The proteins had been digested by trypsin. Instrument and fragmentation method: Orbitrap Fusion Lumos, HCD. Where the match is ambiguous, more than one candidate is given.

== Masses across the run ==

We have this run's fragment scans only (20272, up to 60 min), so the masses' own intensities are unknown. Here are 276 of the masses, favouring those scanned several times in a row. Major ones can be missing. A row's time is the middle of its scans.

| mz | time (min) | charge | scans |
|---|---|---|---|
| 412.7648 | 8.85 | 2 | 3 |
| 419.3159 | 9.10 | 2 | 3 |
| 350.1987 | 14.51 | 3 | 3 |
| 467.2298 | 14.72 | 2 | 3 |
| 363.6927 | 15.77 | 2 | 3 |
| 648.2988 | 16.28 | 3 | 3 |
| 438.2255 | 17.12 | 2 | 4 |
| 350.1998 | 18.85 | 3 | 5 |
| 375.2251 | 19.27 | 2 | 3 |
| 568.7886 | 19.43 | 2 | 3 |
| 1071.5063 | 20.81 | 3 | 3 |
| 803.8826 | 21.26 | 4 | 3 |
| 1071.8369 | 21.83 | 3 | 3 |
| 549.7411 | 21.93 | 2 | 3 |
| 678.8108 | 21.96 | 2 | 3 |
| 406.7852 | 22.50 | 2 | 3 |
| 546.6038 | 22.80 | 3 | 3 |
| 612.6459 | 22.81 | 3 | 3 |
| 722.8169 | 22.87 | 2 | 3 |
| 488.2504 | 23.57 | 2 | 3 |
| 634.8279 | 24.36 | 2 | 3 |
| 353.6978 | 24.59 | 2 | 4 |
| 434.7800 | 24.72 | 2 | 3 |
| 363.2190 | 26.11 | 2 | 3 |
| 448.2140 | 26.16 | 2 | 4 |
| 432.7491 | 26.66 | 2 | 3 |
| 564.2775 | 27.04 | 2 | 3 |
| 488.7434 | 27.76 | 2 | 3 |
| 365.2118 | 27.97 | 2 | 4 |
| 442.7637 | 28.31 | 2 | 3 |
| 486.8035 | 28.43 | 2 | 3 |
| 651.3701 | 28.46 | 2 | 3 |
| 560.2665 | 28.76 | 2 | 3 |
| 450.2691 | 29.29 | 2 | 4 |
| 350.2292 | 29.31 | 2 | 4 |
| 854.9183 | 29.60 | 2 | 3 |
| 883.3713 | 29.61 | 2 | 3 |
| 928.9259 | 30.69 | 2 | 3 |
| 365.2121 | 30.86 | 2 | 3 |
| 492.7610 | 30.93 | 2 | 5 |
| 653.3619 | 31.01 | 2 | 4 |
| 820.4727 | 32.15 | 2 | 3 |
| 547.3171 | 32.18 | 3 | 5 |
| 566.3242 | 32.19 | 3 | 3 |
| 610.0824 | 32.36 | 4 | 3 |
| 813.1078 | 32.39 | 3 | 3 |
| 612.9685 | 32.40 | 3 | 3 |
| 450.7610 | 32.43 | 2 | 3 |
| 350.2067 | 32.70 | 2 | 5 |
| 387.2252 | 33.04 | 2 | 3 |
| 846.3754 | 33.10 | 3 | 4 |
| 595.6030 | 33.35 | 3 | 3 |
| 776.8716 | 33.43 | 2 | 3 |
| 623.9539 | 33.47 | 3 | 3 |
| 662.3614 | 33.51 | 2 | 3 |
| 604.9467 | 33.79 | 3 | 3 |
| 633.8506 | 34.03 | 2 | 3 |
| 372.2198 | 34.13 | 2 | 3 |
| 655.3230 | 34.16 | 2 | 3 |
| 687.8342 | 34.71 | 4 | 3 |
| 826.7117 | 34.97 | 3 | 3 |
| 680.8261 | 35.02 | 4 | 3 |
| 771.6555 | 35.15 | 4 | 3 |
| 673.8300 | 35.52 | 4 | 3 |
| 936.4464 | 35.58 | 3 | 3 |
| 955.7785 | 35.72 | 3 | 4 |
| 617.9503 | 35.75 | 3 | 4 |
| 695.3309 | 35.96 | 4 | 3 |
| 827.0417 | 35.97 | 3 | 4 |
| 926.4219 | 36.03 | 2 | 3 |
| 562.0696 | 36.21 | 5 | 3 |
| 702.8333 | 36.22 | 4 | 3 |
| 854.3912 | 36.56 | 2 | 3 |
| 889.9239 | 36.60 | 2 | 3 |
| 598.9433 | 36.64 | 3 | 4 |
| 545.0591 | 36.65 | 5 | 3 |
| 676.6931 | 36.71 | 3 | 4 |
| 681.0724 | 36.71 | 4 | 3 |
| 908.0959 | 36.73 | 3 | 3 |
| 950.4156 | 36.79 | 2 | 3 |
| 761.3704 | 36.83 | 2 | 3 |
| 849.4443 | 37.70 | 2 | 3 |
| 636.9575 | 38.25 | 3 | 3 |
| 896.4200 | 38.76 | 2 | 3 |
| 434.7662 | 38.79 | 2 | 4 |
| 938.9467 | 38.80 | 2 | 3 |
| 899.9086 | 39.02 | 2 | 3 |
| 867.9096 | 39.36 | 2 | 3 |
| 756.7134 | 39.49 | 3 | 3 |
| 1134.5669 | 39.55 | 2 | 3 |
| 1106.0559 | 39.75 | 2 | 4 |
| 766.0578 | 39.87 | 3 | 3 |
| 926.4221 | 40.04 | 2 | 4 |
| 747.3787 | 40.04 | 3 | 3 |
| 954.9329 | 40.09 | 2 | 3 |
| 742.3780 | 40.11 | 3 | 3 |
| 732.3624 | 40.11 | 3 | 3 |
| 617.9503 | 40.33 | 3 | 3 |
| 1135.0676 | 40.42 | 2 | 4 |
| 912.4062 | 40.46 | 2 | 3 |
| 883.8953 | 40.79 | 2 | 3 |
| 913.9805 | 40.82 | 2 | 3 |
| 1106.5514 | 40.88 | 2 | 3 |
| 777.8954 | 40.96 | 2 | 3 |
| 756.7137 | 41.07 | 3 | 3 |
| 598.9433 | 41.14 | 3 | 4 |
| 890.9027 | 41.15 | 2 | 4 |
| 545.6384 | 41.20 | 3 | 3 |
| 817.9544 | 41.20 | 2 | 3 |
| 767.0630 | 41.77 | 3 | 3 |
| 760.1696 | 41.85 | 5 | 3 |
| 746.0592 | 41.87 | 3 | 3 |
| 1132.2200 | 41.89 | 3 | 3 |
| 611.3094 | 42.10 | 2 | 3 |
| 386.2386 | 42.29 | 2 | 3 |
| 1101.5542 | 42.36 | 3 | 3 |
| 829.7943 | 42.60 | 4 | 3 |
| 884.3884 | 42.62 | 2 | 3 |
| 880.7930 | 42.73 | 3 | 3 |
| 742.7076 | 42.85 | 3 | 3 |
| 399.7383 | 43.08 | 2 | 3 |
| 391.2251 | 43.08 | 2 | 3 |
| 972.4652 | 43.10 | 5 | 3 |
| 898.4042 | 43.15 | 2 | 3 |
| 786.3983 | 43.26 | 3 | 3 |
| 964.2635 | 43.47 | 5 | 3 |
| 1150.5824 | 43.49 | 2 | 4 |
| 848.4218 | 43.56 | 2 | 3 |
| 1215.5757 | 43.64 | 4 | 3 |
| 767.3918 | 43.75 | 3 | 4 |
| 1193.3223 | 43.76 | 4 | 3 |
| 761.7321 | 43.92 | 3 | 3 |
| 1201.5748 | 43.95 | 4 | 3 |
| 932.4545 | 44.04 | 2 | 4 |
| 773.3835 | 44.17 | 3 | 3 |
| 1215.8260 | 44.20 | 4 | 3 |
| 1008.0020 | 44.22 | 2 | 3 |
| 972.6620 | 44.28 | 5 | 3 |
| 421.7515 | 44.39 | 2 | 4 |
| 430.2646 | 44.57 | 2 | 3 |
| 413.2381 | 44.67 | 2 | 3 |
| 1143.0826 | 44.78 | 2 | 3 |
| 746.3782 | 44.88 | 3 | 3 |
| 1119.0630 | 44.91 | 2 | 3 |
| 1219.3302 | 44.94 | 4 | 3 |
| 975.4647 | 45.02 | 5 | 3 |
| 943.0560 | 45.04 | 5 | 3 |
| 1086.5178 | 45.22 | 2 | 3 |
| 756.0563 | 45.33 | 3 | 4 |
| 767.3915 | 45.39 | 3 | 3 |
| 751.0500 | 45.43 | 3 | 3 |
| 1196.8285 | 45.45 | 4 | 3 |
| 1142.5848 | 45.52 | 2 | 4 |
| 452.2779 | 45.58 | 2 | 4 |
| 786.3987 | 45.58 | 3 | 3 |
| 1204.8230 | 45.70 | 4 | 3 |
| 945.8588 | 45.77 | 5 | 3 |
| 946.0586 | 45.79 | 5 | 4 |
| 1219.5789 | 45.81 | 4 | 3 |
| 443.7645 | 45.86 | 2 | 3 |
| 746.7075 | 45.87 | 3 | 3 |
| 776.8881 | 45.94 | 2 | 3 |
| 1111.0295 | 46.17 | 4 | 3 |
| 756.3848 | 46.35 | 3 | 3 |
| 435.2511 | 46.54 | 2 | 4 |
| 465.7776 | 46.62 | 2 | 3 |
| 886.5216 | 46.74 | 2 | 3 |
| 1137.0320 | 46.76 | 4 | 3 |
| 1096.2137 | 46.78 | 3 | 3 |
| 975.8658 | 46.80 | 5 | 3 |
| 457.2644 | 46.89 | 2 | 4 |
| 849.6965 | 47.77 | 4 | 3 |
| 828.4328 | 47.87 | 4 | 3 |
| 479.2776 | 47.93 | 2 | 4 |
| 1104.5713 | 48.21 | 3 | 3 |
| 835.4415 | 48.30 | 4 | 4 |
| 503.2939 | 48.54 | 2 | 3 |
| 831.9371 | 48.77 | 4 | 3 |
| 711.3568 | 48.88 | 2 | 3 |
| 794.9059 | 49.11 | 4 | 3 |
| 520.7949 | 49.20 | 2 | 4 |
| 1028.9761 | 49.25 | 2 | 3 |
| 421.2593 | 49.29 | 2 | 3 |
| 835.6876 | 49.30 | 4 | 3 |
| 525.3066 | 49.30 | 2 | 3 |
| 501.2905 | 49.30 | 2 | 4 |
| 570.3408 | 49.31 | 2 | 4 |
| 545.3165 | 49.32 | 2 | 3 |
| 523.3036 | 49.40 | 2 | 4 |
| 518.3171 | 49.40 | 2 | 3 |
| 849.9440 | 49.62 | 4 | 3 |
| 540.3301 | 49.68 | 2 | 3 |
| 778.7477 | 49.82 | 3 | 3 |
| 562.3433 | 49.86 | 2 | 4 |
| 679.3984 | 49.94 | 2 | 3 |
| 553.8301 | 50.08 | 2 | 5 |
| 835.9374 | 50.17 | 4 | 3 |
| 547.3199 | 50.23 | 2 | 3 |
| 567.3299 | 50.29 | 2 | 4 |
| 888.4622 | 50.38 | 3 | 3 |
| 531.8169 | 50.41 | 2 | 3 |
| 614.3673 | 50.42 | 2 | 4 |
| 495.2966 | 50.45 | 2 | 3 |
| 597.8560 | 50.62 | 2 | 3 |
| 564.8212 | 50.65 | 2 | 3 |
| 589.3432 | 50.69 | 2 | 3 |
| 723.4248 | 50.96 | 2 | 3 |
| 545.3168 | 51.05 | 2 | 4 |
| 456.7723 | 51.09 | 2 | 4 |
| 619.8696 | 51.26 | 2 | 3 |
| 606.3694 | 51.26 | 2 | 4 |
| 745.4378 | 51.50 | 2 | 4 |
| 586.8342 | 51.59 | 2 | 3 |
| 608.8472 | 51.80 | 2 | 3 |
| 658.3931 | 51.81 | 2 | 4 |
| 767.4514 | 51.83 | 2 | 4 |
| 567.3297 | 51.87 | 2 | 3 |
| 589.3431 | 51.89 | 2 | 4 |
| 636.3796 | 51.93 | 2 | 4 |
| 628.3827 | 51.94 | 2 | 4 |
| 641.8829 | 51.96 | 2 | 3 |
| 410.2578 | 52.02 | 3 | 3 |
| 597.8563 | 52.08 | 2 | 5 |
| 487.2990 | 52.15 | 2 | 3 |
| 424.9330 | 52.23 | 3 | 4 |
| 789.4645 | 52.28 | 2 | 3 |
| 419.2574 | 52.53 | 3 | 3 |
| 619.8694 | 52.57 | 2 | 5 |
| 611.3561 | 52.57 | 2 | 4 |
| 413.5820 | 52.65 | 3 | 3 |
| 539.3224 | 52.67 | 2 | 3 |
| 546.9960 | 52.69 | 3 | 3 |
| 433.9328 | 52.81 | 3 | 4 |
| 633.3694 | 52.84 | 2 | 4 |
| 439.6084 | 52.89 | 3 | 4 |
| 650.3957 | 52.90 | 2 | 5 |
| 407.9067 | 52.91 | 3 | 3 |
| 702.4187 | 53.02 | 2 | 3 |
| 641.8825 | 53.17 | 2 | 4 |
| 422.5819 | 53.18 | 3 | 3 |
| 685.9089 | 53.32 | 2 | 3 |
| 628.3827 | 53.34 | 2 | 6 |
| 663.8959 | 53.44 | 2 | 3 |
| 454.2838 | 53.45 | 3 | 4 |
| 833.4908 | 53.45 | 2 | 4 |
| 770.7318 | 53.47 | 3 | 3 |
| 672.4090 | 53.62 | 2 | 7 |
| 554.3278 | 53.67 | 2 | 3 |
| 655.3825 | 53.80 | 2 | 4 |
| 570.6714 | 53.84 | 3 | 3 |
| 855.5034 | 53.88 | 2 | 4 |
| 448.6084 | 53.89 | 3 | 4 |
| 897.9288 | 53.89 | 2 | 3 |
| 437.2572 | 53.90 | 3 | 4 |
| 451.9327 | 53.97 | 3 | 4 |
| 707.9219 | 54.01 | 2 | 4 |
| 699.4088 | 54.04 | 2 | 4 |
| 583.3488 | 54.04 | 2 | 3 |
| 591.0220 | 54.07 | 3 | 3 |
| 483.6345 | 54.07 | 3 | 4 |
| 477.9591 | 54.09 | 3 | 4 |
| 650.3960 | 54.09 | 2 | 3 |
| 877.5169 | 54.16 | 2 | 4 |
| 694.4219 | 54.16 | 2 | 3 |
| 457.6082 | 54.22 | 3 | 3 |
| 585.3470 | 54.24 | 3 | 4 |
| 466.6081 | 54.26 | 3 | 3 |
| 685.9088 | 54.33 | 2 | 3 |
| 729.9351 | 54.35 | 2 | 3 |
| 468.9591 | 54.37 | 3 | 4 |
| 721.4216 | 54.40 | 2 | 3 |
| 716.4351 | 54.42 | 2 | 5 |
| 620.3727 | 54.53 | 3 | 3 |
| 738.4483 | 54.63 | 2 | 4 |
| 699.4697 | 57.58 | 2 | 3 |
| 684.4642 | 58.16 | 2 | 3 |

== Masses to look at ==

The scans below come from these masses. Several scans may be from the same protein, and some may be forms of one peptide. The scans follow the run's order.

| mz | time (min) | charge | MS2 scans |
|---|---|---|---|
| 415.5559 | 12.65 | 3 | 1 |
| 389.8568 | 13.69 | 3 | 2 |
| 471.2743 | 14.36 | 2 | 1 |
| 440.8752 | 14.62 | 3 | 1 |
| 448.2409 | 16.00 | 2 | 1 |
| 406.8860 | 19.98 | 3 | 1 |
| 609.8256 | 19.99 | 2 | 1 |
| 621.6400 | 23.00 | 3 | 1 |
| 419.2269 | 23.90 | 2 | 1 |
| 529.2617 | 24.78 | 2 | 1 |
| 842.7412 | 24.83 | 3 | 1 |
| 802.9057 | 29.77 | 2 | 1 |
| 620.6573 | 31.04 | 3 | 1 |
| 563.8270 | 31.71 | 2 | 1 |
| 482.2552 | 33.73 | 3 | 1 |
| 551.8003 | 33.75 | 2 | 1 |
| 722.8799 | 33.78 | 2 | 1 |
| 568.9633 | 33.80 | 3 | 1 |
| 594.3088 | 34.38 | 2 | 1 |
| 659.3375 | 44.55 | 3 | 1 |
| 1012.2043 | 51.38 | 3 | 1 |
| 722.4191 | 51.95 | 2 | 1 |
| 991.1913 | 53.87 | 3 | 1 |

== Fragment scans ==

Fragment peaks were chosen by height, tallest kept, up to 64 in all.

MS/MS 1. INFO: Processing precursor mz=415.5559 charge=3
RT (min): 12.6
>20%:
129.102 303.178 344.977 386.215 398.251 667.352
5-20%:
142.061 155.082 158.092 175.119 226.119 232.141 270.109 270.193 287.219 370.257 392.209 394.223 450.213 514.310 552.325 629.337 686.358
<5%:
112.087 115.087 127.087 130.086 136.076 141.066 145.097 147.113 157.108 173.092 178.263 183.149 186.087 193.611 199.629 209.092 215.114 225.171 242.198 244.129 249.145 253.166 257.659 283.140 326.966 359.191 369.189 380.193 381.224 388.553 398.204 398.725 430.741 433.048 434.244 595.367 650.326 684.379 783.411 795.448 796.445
Annotation: 175.119 is y1 +R | 232.141 is y2 +G | 303.178 is y3 +A | 450.213 is y4 +M[+15.9949] | 283.140 is y8^3 | 270.193 is b2 +RI | 398.251 is b3 +Q | 199.629 is b3^2 | 552.325 is b5 +PG | 667.352 is b6 +D | 795.448 is b7 +K | 157.108 is y1-18 | 158.092 is y1-17 | 215.114 is y2-17 | 386.215 is y4-64 | 514.310 is y5-64 | 629.337 is y6-64 | 686.358 is y7-64 | 783.411 is y8-64 | 253.166 is b2-17 | 127.087 is b2-17^2 | 381.224 is b3-17 | 650.326 is b6-17 | 242.198 is a2 | 370.257 is a3 | 394.223 is p-64^3 | 270.109 is PGD internal | 398.204 is PGDK internal | 112.087 is imm. R-17
Sequence: RIQPGDKM[+15.9949]AGR (99%)

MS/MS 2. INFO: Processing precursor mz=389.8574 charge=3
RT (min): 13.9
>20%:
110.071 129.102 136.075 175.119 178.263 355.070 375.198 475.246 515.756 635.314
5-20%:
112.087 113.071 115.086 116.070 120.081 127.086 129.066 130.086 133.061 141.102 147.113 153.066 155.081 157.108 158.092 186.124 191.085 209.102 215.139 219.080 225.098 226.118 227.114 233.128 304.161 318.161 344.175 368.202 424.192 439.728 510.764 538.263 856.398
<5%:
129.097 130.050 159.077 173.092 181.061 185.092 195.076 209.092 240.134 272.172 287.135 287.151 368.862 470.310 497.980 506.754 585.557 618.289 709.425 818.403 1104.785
Annotation: 175.119 is y1 +R | 304.161 is y2 +E | 375.198 is y3 +A | 538.263 is y4 +Y | 635.314 is y5 +P | 318.161 is y5^2 | 439.728 is y7^2 +SR | 475.246 is y8^2 +A | 510.764 is y9^2 +A | 219.080 is b2 +M[+15.9949]A | 157.108 is y1-18 | 158.092 is y1-17 | 287.135 is y2-17 | 618.289 is y5-17 | 155.081 is b2-64 | 226.118 is b3-64 | 424.192 is b8-17^2 | 191.085 is a2 | 112.087 is imm. R-17 | 136.075 is imm. Y
Sequence: M[+15.9949]AASRPYAER (99%)

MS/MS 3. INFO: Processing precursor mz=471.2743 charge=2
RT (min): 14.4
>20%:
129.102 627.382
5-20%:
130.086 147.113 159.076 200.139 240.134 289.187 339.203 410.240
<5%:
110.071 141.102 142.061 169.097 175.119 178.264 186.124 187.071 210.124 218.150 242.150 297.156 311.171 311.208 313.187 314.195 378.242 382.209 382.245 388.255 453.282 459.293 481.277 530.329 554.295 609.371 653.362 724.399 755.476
Annotation: 147.113 is y1 +K | 218.150 is y2 +A | 289.187 is y3 +A | 388.255 is y4 +V | 459.293 is y5 +A | 530.329 is y6 +A | 627.382 is y7 +P | 314.195 is y7^2 | 755.476 is y8 +K | 378.242 is y8^2 | 187.071 is b2 +DA | 554.295 is b6 | 653.362 is b7 +V | 724.399 is b8 +A | 129.102 is y1-18 | 130.086 is y1-17 | 200.139 is y2-18 | 297.156 is b3-18 | 159.076 is a2 | 240.134 is PAA internal | 242.150 is AAV internal | 313.187 is AAVA internal | 339.203 is PAAV internal | 410.240 is PAAVA internal | 481.277 is PAAVAA internal
Sequence: DAKPAAVAAK (99%)

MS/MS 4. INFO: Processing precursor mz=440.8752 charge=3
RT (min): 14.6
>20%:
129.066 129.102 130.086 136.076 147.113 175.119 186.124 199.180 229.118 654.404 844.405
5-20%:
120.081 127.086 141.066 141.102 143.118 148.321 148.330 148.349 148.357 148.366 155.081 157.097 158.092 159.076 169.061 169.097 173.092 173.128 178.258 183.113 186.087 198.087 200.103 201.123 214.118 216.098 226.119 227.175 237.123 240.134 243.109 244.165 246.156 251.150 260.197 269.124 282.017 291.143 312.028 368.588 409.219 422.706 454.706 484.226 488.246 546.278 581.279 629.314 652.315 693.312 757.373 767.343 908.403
Annotation: 175.119 is y1 +R | 246.156 is y2 +A | 409.219 is y3 +Y | 546.278 is y4 +H | 693.312 is y5 +M[+15.9949] | 908.403 is y7 +SQ | 454.706 is y7^2 | 129.066 is b2 +AG | 200.103 is b3 +A | 158.092 is y1-17 | 629.314 is y5-64 | 757.373 is y6-64 | 844.405 is y7-64 | 422.706 is y7-64^2 | 243.109 is GAN internal | 136.076 is imm. Y
Sequence: AGANVSQM[+15.9949]HYAR (99%)

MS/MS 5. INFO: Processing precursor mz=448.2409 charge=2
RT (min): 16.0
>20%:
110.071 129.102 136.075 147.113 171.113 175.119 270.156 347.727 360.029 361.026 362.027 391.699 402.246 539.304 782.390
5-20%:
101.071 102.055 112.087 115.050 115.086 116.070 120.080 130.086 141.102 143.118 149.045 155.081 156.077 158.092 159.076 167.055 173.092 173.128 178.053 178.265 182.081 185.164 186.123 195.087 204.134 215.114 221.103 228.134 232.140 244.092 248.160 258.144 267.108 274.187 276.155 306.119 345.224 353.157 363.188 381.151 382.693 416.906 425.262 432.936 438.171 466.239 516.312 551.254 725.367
Annotation: 175.119 is y1 +R | 232.140 is y2 +G | 345.224 is y3 +I | 402.246 is y4 +G | 539.304 is y5 +H | 270.156 is y5^2 | 725.367 is y7 +GE | 363.188 is y7^2 | 782.390 is y8 +G | 391.699 is y8^2 | 171.113 is b2 +IG | 228.134 is b3 +G | 551.254 is b6 +EHG | 158.092 is y1-17 | 215.114 is y2-17 | 382.693 is y8-18^2 | 143.118 is a2 | 115.050 is GG internal | 195.087 is HG internal | 244.092 is GGE internal | 267.108 is EH internal | 381.151 is GGEH internal | 102.055 is imm. E | 110.071 is imm. H | 112.087 is imm. R-17
Sequence: IGGEHGIGR (99%)

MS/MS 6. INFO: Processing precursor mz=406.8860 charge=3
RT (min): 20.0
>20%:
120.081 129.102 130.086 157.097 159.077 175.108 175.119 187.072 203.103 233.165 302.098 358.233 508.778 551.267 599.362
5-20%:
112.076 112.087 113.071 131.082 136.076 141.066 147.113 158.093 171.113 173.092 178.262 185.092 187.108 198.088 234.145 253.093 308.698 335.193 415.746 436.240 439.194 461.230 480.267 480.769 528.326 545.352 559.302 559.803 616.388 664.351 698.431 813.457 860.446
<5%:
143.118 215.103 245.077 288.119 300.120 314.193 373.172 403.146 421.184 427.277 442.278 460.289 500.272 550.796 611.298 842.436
Annotation: 175.119 is y1 +R | 545.352 is y4 +TLR | 616.388 is y5 +A | 308.698 is y5^2 | 358.233 is y6^2 +V | 415.746 is y7^2 +D | 480.267 is y8^2 +E | 508.778 is y9^2 +G | 559.302 is y10^2 +T | 203.103 is b2 +TT | 158.093 is y1-17 | 314.193 is y2-17 | 427.277 is y3-17 | 528.326 is y4-17 | 599.362 is y5-17 | 698.431 is y6-17 | 813.457 is y7-17 | 185.092 is b2-18 | 175.108 is a2 | 288.119 is TGE internal | 302.098 is GED internal | 403.146 is TGED internal | 442.278 is ATLR internal | 112.087 is imm. R-17 | 480.769 is y8^2 iso1 | 559.803 is y10^2 iso1
Sequence: TTGEDVATLRR (99%)

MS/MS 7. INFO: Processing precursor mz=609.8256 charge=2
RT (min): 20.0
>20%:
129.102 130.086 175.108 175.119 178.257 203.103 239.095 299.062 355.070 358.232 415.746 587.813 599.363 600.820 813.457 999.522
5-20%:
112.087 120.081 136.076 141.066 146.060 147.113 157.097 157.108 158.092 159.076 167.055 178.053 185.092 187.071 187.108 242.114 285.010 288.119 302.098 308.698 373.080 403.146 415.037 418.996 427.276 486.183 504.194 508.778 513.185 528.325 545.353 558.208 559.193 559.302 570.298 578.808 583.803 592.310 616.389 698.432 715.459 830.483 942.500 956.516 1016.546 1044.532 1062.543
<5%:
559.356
Same neutral mass as scan 6, at another charge and at about the same time. The peaks in common include that scan's y1, y4, y5, y5^2, y6^2, y7^2, y9^2 and y10^2.
Annotation: 175.119 is y1 +R | 545.353 is y4 +TLR | 616.389 is y5 +A | 308.698 is y5^2 | 715.459 is y6 +V | 358.232 is y6^2 | 830.483 is y7 +D | 415.746 is y7^2 | 1016.546 is y9 +GE | 508.778 is y9^2 | 559.302 is y10^2 +T | 203.103 is b2 +TT | 504.194 is b5 +GED | 1044.532 is b10 | 157.108 is y1-18 | 158.092 is y1-17 | 427.276 is y3-17 | 528.325 is y4-17 | 599.363 is y5-17 | 698.432 is y6-17 | 813.457 is y7-17 | 942.500 is y8-17 | 999.522 is y9-17 | 185.092 is b2-18 | 242.114 is b3-18 | 486.183 is b5-18 | 175.108 is a2 | 600.820 is p-18^2 | 141.066 is TG-18 internal | 159.076 is TG internal | 187.071 is GE internal | 288.119 is TGE internal | 302.098 is GED internal | 403.146 is TGED internal | 112.087 is imm. R-17
Sequence: TTGEDVATLRR (99%)

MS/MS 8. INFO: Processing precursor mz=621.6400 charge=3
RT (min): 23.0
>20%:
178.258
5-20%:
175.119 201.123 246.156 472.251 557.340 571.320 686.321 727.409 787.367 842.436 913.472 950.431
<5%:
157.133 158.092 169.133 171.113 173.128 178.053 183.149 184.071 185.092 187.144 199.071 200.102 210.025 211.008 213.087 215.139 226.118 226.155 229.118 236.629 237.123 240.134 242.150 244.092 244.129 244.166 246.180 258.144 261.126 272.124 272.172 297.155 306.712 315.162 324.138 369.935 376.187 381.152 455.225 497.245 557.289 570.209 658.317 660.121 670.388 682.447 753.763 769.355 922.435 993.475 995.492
Annotation: 175.119 is y1 +R | 246.156 is y2 +A | 472.251 is y4 +PE | 236.629 is y4^2 | 571.320 is y5 +V | 670.388 is y6 +V | 727.409 is y7 +G | 842.436 is y8 +N[+0.9840] | 913.472 is y9 +A | 686.321 is b6 | 787.367 is b7 +T | 950.431 is b8 +Y | 158.092 is y1-17 | 455.225 is y4-17 | 769.355 is b7-18 | 922.435 is a8 | 244.092 is AN[+0.9840]G internal | 272.124 is N[+0.9840]GV internal
Sequence: SRNQAETYAN[+0.9840]GVVPEAR (90%)

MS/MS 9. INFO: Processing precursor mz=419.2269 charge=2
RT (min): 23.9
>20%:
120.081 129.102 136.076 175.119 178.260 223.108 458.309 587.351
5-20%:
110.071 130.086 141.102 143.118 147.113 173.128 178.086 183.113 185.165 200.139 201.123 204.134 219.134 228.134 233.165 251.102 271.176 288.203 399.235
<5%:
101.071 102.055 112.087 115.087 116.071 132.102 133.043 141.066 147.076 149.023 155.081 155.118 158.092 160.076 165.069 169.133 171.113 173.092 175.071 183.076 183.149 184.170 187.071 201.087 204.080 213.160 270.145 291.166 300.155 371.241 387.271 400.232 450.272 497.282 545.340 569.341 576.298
Annotation: 175.119 is y1 +R | 288.203 is y2 +I | 387.271 is y3 +V | 458.309 is y4 +A | 587.351 is y5 +E | 251.102 is b2 +SY | 158.092 is y1-17 | 271.176 is y2-17 | 569.341 is y5-18 | 223.108 is a2 | 143.118 is AV-28 internal | 171.113 is AV internal | 173.092 is EA-28 internal | 183.076 is EA-18 internal | 185.165 is VI-28 internal | 201.087 is EA internal | 213.160 is VI internal | 300.155 is EAV internal | 102.055 is imm. E | 112.087 is imm. R-17 | 136.076 is imm. Y
Sequence: SYEAVIR (80%)

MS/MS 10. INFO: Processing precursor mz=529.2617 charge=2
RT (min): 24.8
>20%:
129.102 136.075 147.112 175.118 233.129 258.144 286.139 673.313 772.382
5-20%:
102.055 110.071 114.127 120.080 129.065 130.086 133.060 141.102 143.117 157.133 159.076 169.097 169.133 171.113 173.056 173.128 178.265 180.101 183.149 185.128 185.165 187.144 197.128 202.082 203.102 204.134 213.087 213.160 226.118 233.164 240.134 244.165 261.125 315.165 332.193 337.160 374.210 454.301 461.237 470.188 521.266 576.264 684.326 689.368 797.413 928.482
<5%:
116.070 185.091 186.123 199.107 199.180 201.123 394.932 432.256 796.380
Annotation: 147.112 is y1 +K | 204.134 is y2 +G | 332.193 is y3 +Q | 461.237 is y4 +E | 576.264 is y5 +D | 673.313 is y6 +P | 337.160 is y6^2 | 772.382 is y7 +V | 173.056 is b2 +DG | 286.139 is b3 +I | 129.102 is y1-18 | 130.086 is y1-17 | 186.123 is y2-18 | 315.165 is y3-17 | 258.144 is a3 | 470.188 is PDEQ internal | 102.055 is imm. E
Sequence: DGIVPDEQGK (99%)

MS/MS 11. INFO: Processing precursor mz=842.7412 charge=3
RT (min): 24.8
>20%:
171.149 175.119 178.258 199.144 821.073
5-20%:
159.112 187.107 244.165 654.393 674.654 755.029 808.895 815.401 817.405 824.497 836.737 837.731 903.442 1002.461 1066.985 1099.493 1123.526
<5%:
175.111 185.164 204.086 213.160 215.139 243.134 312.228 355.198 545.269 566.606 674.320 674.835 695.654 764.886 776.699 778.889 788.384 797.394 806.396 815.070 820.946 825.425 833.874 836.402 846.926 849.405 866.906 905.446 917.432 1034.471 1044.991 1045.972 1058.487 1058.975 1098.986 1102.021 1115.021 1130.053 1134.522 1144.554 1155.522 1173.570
Annotation: 175.119 is y1 +R | 849.405 is y14^2 | 199.144 is b2 +VV | 312.228 is b3 +L | 778.889 is b14^2 | 917.432 is b16^2 +YN | 905.446 is y8-64 | 817.405 is y14-64^2 | 1034.471 is y18-17^2 | 1098.986 is y19-17^2 | 1155.522 is y20-17^2 | 171.149 is a2 | 821.073 is p-64^3 | 836.402 is p-18^3 | 836.737 is p-17^3 | 1099.493 is y19-17^2 iso1
Sequence: VVLEGNTDERGTREYNM[+15.9949]ALGER with an M+1 precursor (85%)

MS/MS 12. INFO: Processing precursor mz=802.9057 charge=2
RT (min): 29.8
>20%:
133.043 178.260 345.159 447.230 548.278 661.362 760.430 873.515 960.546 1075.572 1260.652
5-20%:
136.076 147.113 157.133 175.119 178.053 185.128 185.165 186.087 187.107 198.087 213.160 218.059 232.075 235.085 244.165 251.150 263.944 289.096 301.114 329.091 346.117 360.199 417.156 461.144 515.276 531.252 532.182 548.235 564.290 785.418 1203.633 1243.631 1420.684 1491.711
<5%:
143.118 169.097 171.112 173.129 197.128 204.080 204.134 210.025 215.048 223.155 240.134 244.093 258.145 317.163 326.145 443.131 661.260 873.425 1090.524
Annotation: 175.119 is y1 +R | 360.199 is y3 +GQ | 447.230 is y4 +S | 548.278 is y5 +T | 661.362 is y6 +I | 760.430 is y7 +V | 873.515 is y8 +L | 960.546 is y9 +S | 1075.572 is y10 +D | 1203.633 is y11 +Q | 1260.652 is y12 +G | 1420.684 is y13 +C[+57.0215] | 1491.711 is y14 +A | 185.128 is b2 +IA | 345.159 is b3 +C[+57.0215] | 531.252 is y5-17 | 1243.631 is y12-17 | 157.133 is a2 | 317.163 is a3 | 185.165 is LV-28 internal | 186.087 is GQ internal | 204.080 is AC[+57.0215]-28 internal | 213.160 is LV internal | 218.059 is C[+57.0215]G internal | 232.075 is AC[+57.0215] internal | 244.093 is QD internal | 289.096 is AC[+57.0215]G internal | 301.114 is GQD internal | 346.117 is C[+57.0215]GQ internal | 417.156 is AC[+57.0215]GQ internal | 461.144 is C[+57.0215]GQD internal | 133.043 is imm. C(cam)
Sequence: IAC[+57.0215]GQDSLVITSGQR (99%)

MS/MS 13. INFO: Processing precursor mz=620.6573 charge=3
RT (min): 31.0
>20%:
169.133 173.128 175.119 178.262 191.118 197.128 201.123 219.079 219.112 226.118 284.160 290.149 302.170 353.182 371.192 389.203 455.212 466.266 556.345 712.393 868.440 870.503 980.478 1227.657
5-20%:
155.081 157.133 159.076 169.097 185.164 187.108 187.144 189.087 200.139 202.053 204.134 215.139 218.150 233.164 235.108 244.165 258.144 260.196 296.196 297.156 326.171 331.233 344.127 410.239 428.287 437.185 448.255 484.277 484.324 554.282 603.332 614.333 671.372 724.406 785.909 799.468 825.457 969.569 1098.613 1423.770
Annotation: 260.196 is y2 +LK | 331.233 is y3 +A | 556.345 is y5 +PQ | 671.372 is y6 +D | 799.468 is y7 +K | 870.503 is y8 +A | 969.569 is y9 +V | 1098.613 is y10 +E | 1227.657 is y11 +E | 614.333 is y11^2 | 1423.770 is y13 +PV | 712.393 is y13^2 | 785.909 is y14^2 +M[+15.9949] | 219.112 is b2 +FA | 290.149 is b3 +A | 437.185 is b4 +M[+15.9949] | 191.118 is a2 | 297.156 is PQA internal | 326.171 is PVE internal | 410.239 is PQAL internal | 455.212 is PVEE internal | 554.282 is PVEEV internal
Sequence: FAAM[+15.9949]PVEEVAKDPQALK (99%)

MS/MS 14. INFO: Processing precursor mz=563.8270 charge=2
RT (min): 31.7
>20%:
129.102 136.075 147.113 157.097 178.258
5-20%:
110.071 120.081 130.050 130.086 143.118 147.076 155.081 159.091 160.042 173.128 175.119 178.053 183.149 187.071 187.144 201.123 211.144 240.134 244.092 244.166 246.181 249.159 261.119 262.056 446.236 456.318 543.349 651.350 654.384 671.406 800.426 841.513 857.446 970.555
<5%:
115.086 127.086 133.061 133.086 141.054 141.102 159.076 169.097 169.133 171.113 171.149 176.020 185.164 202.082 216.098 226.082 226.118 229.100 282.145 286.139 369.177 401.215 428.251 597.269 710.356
Annotation: 147.113 is y1 +K | 246.181 is y2 +V | 456.318 is y4 +PI | 543.349 is y5 +S | 671.406 is y6 +Q | 841.513 is y8 +GL | 970.555 is y9 +E | 157.097 is b2 +GV | 286.139 is b3 +E | 130.086 is y1-17 | 654.384 is y6-17 | 129.102 is a2
Sequence: GVEGLQSPIVK (99%)

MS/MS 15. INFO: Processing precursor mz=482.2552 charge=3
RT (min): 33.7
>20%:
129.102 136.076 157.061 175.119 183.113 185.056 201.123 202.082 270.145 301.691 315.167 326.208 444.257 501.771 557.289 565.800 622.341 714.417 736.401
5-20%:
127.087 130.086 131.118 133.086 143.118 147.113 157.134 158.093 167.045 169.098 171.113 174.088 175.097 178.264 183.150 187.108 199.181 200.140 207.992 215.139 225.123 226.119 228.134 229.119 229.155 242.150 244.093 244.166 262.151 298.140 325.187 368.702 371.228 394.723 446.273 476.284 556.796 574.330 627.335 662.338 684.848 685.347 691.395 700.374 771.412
Annotation: 175.119 is y1 +R | 262.151 is y2 +S | 446.273 is y4 +LA | 301.691 is y5^2 +R | 394.723 is y7^2 +AD | 444.257 is y8^2 +V | 501.771 is y9^2 +D | 565.800 is y10^2 +Q | 622.341 is y11^2 +L | 202.082 is b2 +SN | 315.167 is b3 +L | 158.093 is y1-17 | 700.374 is y6-17 | 771.412 is y7-17 | 557.289 is y10-17^2 | 185.056 is b2-17 | 298.140 is b3-17 | 174.088 is a2 | 143.118 is VA-28 internal | 171.113 is VA internal | 200.140 is NL-28 internal | 228.134 is NL internal | 242.150 is LQ internal | 244.093 is QD internal
Sequence: SNLQDVADRLASR (99%)

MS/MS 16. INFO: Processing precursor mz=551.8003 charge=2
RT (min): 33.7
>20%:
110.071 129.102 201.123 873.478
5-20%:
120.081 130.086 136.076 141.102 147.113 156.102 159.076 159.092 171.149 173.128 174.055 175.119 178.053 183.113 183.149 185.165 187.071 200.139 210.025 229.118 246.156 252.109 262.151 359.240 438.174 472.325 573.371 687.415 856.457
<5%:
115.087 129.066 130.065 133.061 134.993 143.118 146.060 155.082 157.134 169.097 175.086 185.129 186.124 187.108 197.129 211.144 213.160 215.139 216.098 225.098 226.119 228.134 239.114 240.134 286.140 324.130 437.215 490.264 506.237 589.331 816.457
Annotation: 175.119 is y1 +R | 246.156 is y2 +A | 359.240 is y3 +L | 472.325 is y4 +I | 573.371 is y5 +T | 687.415 is y6 +N | 816.457 is y7 +E | 873.478 is y8 +G | 229.118 is b2 +DI | 286.140 is b3 +G | 201.123 is a2 | 157.134 is LA-28 internal | 159.076 is GE-28 internal | 185.129 is LA internal | 187.071 is GE internal | 197.129 is TI-18 internal | 215.139 is TI internal | 216.098 is NT internal
Sequence: DIGENTILAR with an M+1 precursor (99%)

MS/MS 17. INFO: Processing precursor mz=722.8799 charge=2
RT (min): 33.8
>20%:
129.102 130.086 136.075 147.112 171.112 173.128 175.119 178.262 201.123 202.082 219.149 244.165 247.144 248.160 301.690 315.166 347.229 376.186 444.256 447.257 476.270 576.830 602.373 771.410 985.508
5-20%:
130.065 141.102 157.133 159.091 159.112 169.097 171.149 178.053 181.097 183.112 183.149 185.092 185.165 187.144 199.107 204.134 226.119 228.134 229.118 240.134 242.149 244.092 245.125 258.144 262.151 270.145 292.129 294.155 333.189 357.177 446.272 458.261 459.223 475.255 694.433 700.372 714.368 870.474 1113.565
Same neutral mass as scan 15, in a different charge state and at about the same time. The peaks in common include scan 15's b2, b3, y1, y2, y4 and y8^2.
Annotation: 175.119 is y1 +R | 262.151 is y2 +S | 333.189 is y3 +A | 446.272 is y4 +L | 602.373 is y5 +R | 444.256 is y8^2 +VAD | 202.082 is b2 +SN | 315.166 is b3 +L | 245.125 is y2-17 | 700.372 is y6-17 | 771.410 is y7-17 | 870.474 is y8-17 | 985.508 is y9-17 | 1113.565 is y10-17 | 714.368 is p-17^2 | 357.177 is LQD internal
Sequence: SNLQDVADRLASR (99%)

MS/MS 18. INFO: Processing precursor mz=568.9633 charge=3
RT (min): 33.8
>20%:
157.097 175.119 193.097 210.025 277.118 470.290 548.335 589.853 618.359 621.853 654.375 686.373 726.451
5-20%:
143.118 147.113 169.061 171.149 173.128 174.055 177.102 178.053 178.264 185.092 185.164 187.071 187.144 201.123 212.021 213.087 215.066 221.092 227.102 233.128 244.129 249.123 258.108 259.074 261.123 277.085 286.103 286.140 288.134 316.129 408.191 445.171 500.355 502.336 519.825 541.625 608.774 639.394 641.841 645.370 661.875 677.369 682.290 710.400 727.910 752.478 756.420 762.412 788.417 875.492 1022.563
Annotation: 175.119 is y1 +R | 500.355 is y4 +VII | 726.451 is y6 +PE | 470.290 is y8^2 +GR | 519.825 is y9^2 +V | 548.335 is y10^2 +G | 621.853 is y11^2 +M[+15.9949] | 686.373 is y12^2 +E | 788.417 is y14^2 +GF | 187.071 is b2 +EG | 589.853 is y11-64^2 | 654.375 is y12-64^2 | 677.369 is y12-18^2 | 756.420 is y14-64^2 | 169.061 is b2-18 | 316.129 is b3-18 | 445.171 is b4-18
Sequence: EGFEM[+15.9949]GVGRPEVIIR (99%)

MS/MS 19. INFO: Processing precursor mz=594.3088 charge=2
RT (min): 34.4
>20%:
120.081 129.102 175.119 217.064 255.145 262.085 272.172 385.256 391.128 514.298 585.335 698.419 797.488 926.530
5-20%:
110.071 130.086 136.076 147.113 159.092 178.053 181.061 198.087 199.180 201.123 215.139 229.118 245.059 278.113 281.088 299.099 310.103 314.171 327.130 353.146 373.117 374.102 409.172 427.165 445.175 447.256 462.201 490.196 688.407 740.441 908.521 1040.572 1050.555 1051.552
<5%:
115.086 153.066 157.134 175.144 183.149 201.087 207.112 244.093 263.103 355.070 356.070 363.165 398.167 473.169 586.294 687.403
Annotation: 175.119 is y1 +R | 272.172 is y2 +P | 385.256 is y3 +I | 514.298 is y4 +E | 585.335 is y5 +A | 698.419 is y6 +L | 797.488 is y7 +V | 926.530 is y8 +E | 1040.572 is y9 +N | 262.085 is b2 +M[+15.9949]N | 391.128 is b3 +E | 490.196 is b4 +V | 255.145 is y2-17 | 908.521 is y8-18 | 198.087 is b2-64 | 245.059 is b2-17 | 327.130 is b3-64 | 373.117 is b3-18 | 374.102 is b3-17 | 473.169 is b4-17 | 462.201 is a4 | 201.087 is AE internal | 201.123 is EV-28 internal | 229.118 is EV internal | 244.093 is NE internal | 314.171 is LAE internal
Sequence: M[+15.9949]NEVLAEIPR (99%)

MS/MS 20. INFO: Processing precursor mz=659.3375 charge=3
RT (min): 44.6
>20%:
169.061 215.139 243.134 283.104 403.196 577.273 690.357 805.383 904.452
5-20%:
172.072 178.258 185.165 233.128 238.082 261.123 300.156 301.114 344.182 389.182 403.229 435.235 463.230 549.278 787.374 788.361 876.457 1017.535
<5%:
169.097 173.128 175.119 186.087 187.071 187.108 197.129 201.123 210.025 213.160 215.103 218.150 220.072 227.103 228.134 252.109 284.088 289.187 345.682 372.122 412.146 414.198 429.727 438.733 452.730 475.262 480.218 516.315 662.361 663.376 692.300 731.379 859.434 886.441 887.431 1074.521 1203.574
Annotation: 175.119 is y1 +R | 475.262 is y5 | 731.379 is y7 +QQ | 859.434 is y8 +Q | 186.087 is b3 +AGG
Sequence: AGGFPGAEVIFAQQQGGVSR (90%)

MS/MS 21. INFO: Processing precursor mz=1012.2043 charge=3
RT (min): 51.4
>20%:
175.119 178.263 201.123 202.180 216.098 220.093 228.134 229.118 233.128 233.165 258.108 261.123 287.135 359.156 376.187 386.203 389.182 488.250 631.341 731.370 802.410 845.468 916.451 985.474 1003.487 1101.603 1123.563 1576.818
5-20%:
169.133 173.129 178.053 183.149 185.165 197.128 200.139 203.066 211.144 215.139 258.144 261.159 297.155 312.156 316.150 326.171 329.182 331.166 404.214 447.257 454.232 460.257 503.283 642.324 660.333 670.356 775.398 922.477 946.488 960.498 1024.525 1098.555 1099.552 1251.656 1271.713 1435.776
Annotation: 404.214 is y3 +QEK | 503.283 is y4 +V | 631.341 is y6 +GA | 845.468 is y8 +TL | 960.498 is y9 +D | 1123.563 is y10 +Y | 1251.656 is y11 +K | 1576.818 is y14 +PVE | 1024.525 is y19^2 | 229.118 is b2 +DL | 376.187 is b3 +F | 775.398 is b7 | 258.144 is y2-18 | 386.203 is y3-18 | 201.123 is a2 | 228.134 is GAV internal | 258.108 is GEA internal | 287.135 is SQA internal | 326.171 is PVE internal | 329.182 is ISQ internal | 359.156 is TGEA internal
Sequence: DLFISQAVLTGEALPVEKYDTLGAVQEK (90%)

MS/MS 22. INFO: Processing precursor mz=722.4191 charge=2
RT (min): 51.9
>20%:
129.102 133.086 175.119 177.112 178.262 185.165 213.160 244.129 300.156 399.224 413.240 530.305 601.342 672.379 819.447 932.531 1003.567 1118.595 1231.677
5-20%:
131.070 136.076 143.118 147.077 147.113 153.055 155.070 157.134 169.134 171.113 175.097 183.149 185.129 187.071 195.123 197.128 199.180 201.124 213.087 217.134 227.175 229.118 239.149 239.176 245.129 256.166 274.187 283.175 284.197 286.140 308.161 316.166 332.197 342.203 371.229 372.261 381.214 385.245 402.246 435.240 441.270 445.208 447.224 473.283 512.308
Annotation: 175.119 is y1 +R | 274.187 is y2 +V | 402.246 is y3 +Q | 473.283 is y4 +A | 530.305 is y5 +G | 601.342 is y6 +A | 672.379 is y7 +A | 819.447 is y8 +F | 932.531 is y9 +L | 1003.567 is y10 +A | 1118.595 is y11 +D | 1231.677 is y12 +L | 213.160 is b2 +VL | 441.270 is b4 +LD | 512.308 is b5 +A | 185.165 is a2 | 157.134 is AL-28 internal | 185.129 is AL internal | 187.071 is DA internal | 199.180 is LL-28 internal | 201.124 is LD-28 internal | 227.175 is LL internal | 229.118 is LD internal | 300.156 is LDA internal | 332.197 is ALF internal | 342.203 is LLD internal | 413.240 is LLDA internal | 447.224 is DALF internal
Sequence: VLLDALFAAGAQVR (99%)

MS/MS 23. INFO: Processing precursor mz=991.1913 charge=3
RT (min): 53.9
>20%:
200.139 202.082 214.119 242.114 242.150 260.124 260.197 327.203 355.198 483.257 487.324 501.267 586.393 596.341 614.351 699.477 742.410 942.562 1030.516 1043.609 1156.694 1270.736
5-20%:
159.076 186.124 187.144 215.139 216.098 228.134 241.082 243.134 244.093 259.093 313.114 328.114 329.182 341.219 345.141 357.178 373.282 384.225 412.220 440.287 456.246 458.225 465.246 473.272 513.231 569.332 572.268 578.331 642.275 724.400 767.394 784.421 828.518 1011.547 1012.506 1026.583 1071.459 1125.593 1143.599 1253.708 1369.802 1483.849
Annotation: 260.197 is y2 +IK | 373.282 is y3 +L | 187.144 is y3^2 | 487.324 is y4 +N | 586.393 is y5 +V | 699.477 is y6 +L | 828.518 is y7 +E | 942.562 is y8 +N | 1043.609 is y9 +T | 1156.694 is y10 +L | 1270.736 is y11 +N | 1369.802 is y12 +V | 1483.849 is y13 +N | 159.076 is b2 +TG | 260.124 is b3 +T | 501.267 is b6 +LGA | 614.351 is b7 +I | 742.410 is b8 +Q | 1030.516 is b11 +SNS | 1143.599 is b12 +L | 1026.583 is y9-17 | 1253.708 is y11-17 | 242.114 is b3-18 | 355.198 is b4-18 | 412.220 is b5-18 | 483.257 is b6-18 | 596.341 is b7-18 | 724.400 is b8-18 | 1012.506 is b11-18 | 1125.593 is b12-18 | 473.272 is a6 | 186.124 is NV-28 internal | 200.139 is NL-28 internal | 202.082 is SN internal | 214.119 is NV internal | 215.139 is TL internal | 216.098 is QS internal | 228.134 is NL internal | 241.082 is EE-18 internal | 242.150 is IQ internal | 243.134 is LE internal | 244.093 is NE internal | 259.093 is EE internal | 327.203 is VNL internal | 329.182 is IQS internal | 341.219 is NLI internal | 345.141 is TNE internal | 357.178 is NEL internal | 440.287 is LVNL internal | 456.246 is NELV internal | 458.225 is LTNE internal
Sequence: TGTLGAIQSNSLEESNVNLTNELVNLIK (99%)

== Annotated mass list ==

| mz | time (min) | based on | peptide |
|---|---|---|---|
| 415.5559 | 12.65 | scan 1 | RIQPGDKM[+15.9949]AGR |
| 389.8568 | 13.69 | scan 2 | M[+15.9949]AASRPYAER |
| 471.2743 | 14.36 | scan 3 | DAKPAAVAAK |
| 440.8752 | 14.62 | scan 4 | AGANVSQM[+15.9949]HYAR |
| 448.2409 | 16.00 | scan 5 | IGGEHGIGR |
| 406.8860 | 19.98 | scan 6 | TTGEDVATLRR |
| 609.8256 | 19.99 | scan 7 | TTGEDVATLRR |
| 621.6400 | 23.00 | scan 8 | SRNQAETYAN[+0.9840]GVVPEAR |
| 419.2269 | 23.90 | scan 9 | SYEAVIR (uncertain) |
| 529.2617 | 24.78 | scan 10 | DGIVPDEQGK |
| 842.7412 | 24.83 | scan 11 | VVLEGNTDERGTREYNM[+15.9949]ALGER with an M+1 precursor |
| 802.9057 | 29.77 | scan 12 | IAC[+57.0215]GQDSLVITSGQR |
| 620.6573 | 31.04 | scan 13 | FAAM[+15.9949]PVEEVAKDPQALK |
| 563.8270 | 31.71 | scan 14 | GVEGLQSPIVK |
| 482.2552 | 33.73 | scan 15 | SNLQDVADRLASR |
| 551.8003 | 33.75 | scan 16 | DIGENTILAR with an M+1 precursor |
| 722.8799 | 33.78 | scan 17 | SNLQDVADRLASR |
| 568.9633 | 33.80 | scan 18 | EGFEM[+15.9949]GVGRPEVIIR |
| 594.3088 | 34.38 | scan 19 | M[+15.9949]NEVLAEIPR |
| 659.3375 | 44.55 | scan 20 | AGGFPGAEVIFAQQQGGVSR |
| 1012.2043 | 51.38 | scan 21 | DLFISQAVLTGEALPVEKYDTLGAVQEK |
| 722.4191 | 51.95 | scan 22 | VLLDALFAAGAQVR |
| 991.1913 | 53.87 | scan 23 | TGTLGAIQSNSLEESNVNLTNELVNLIK |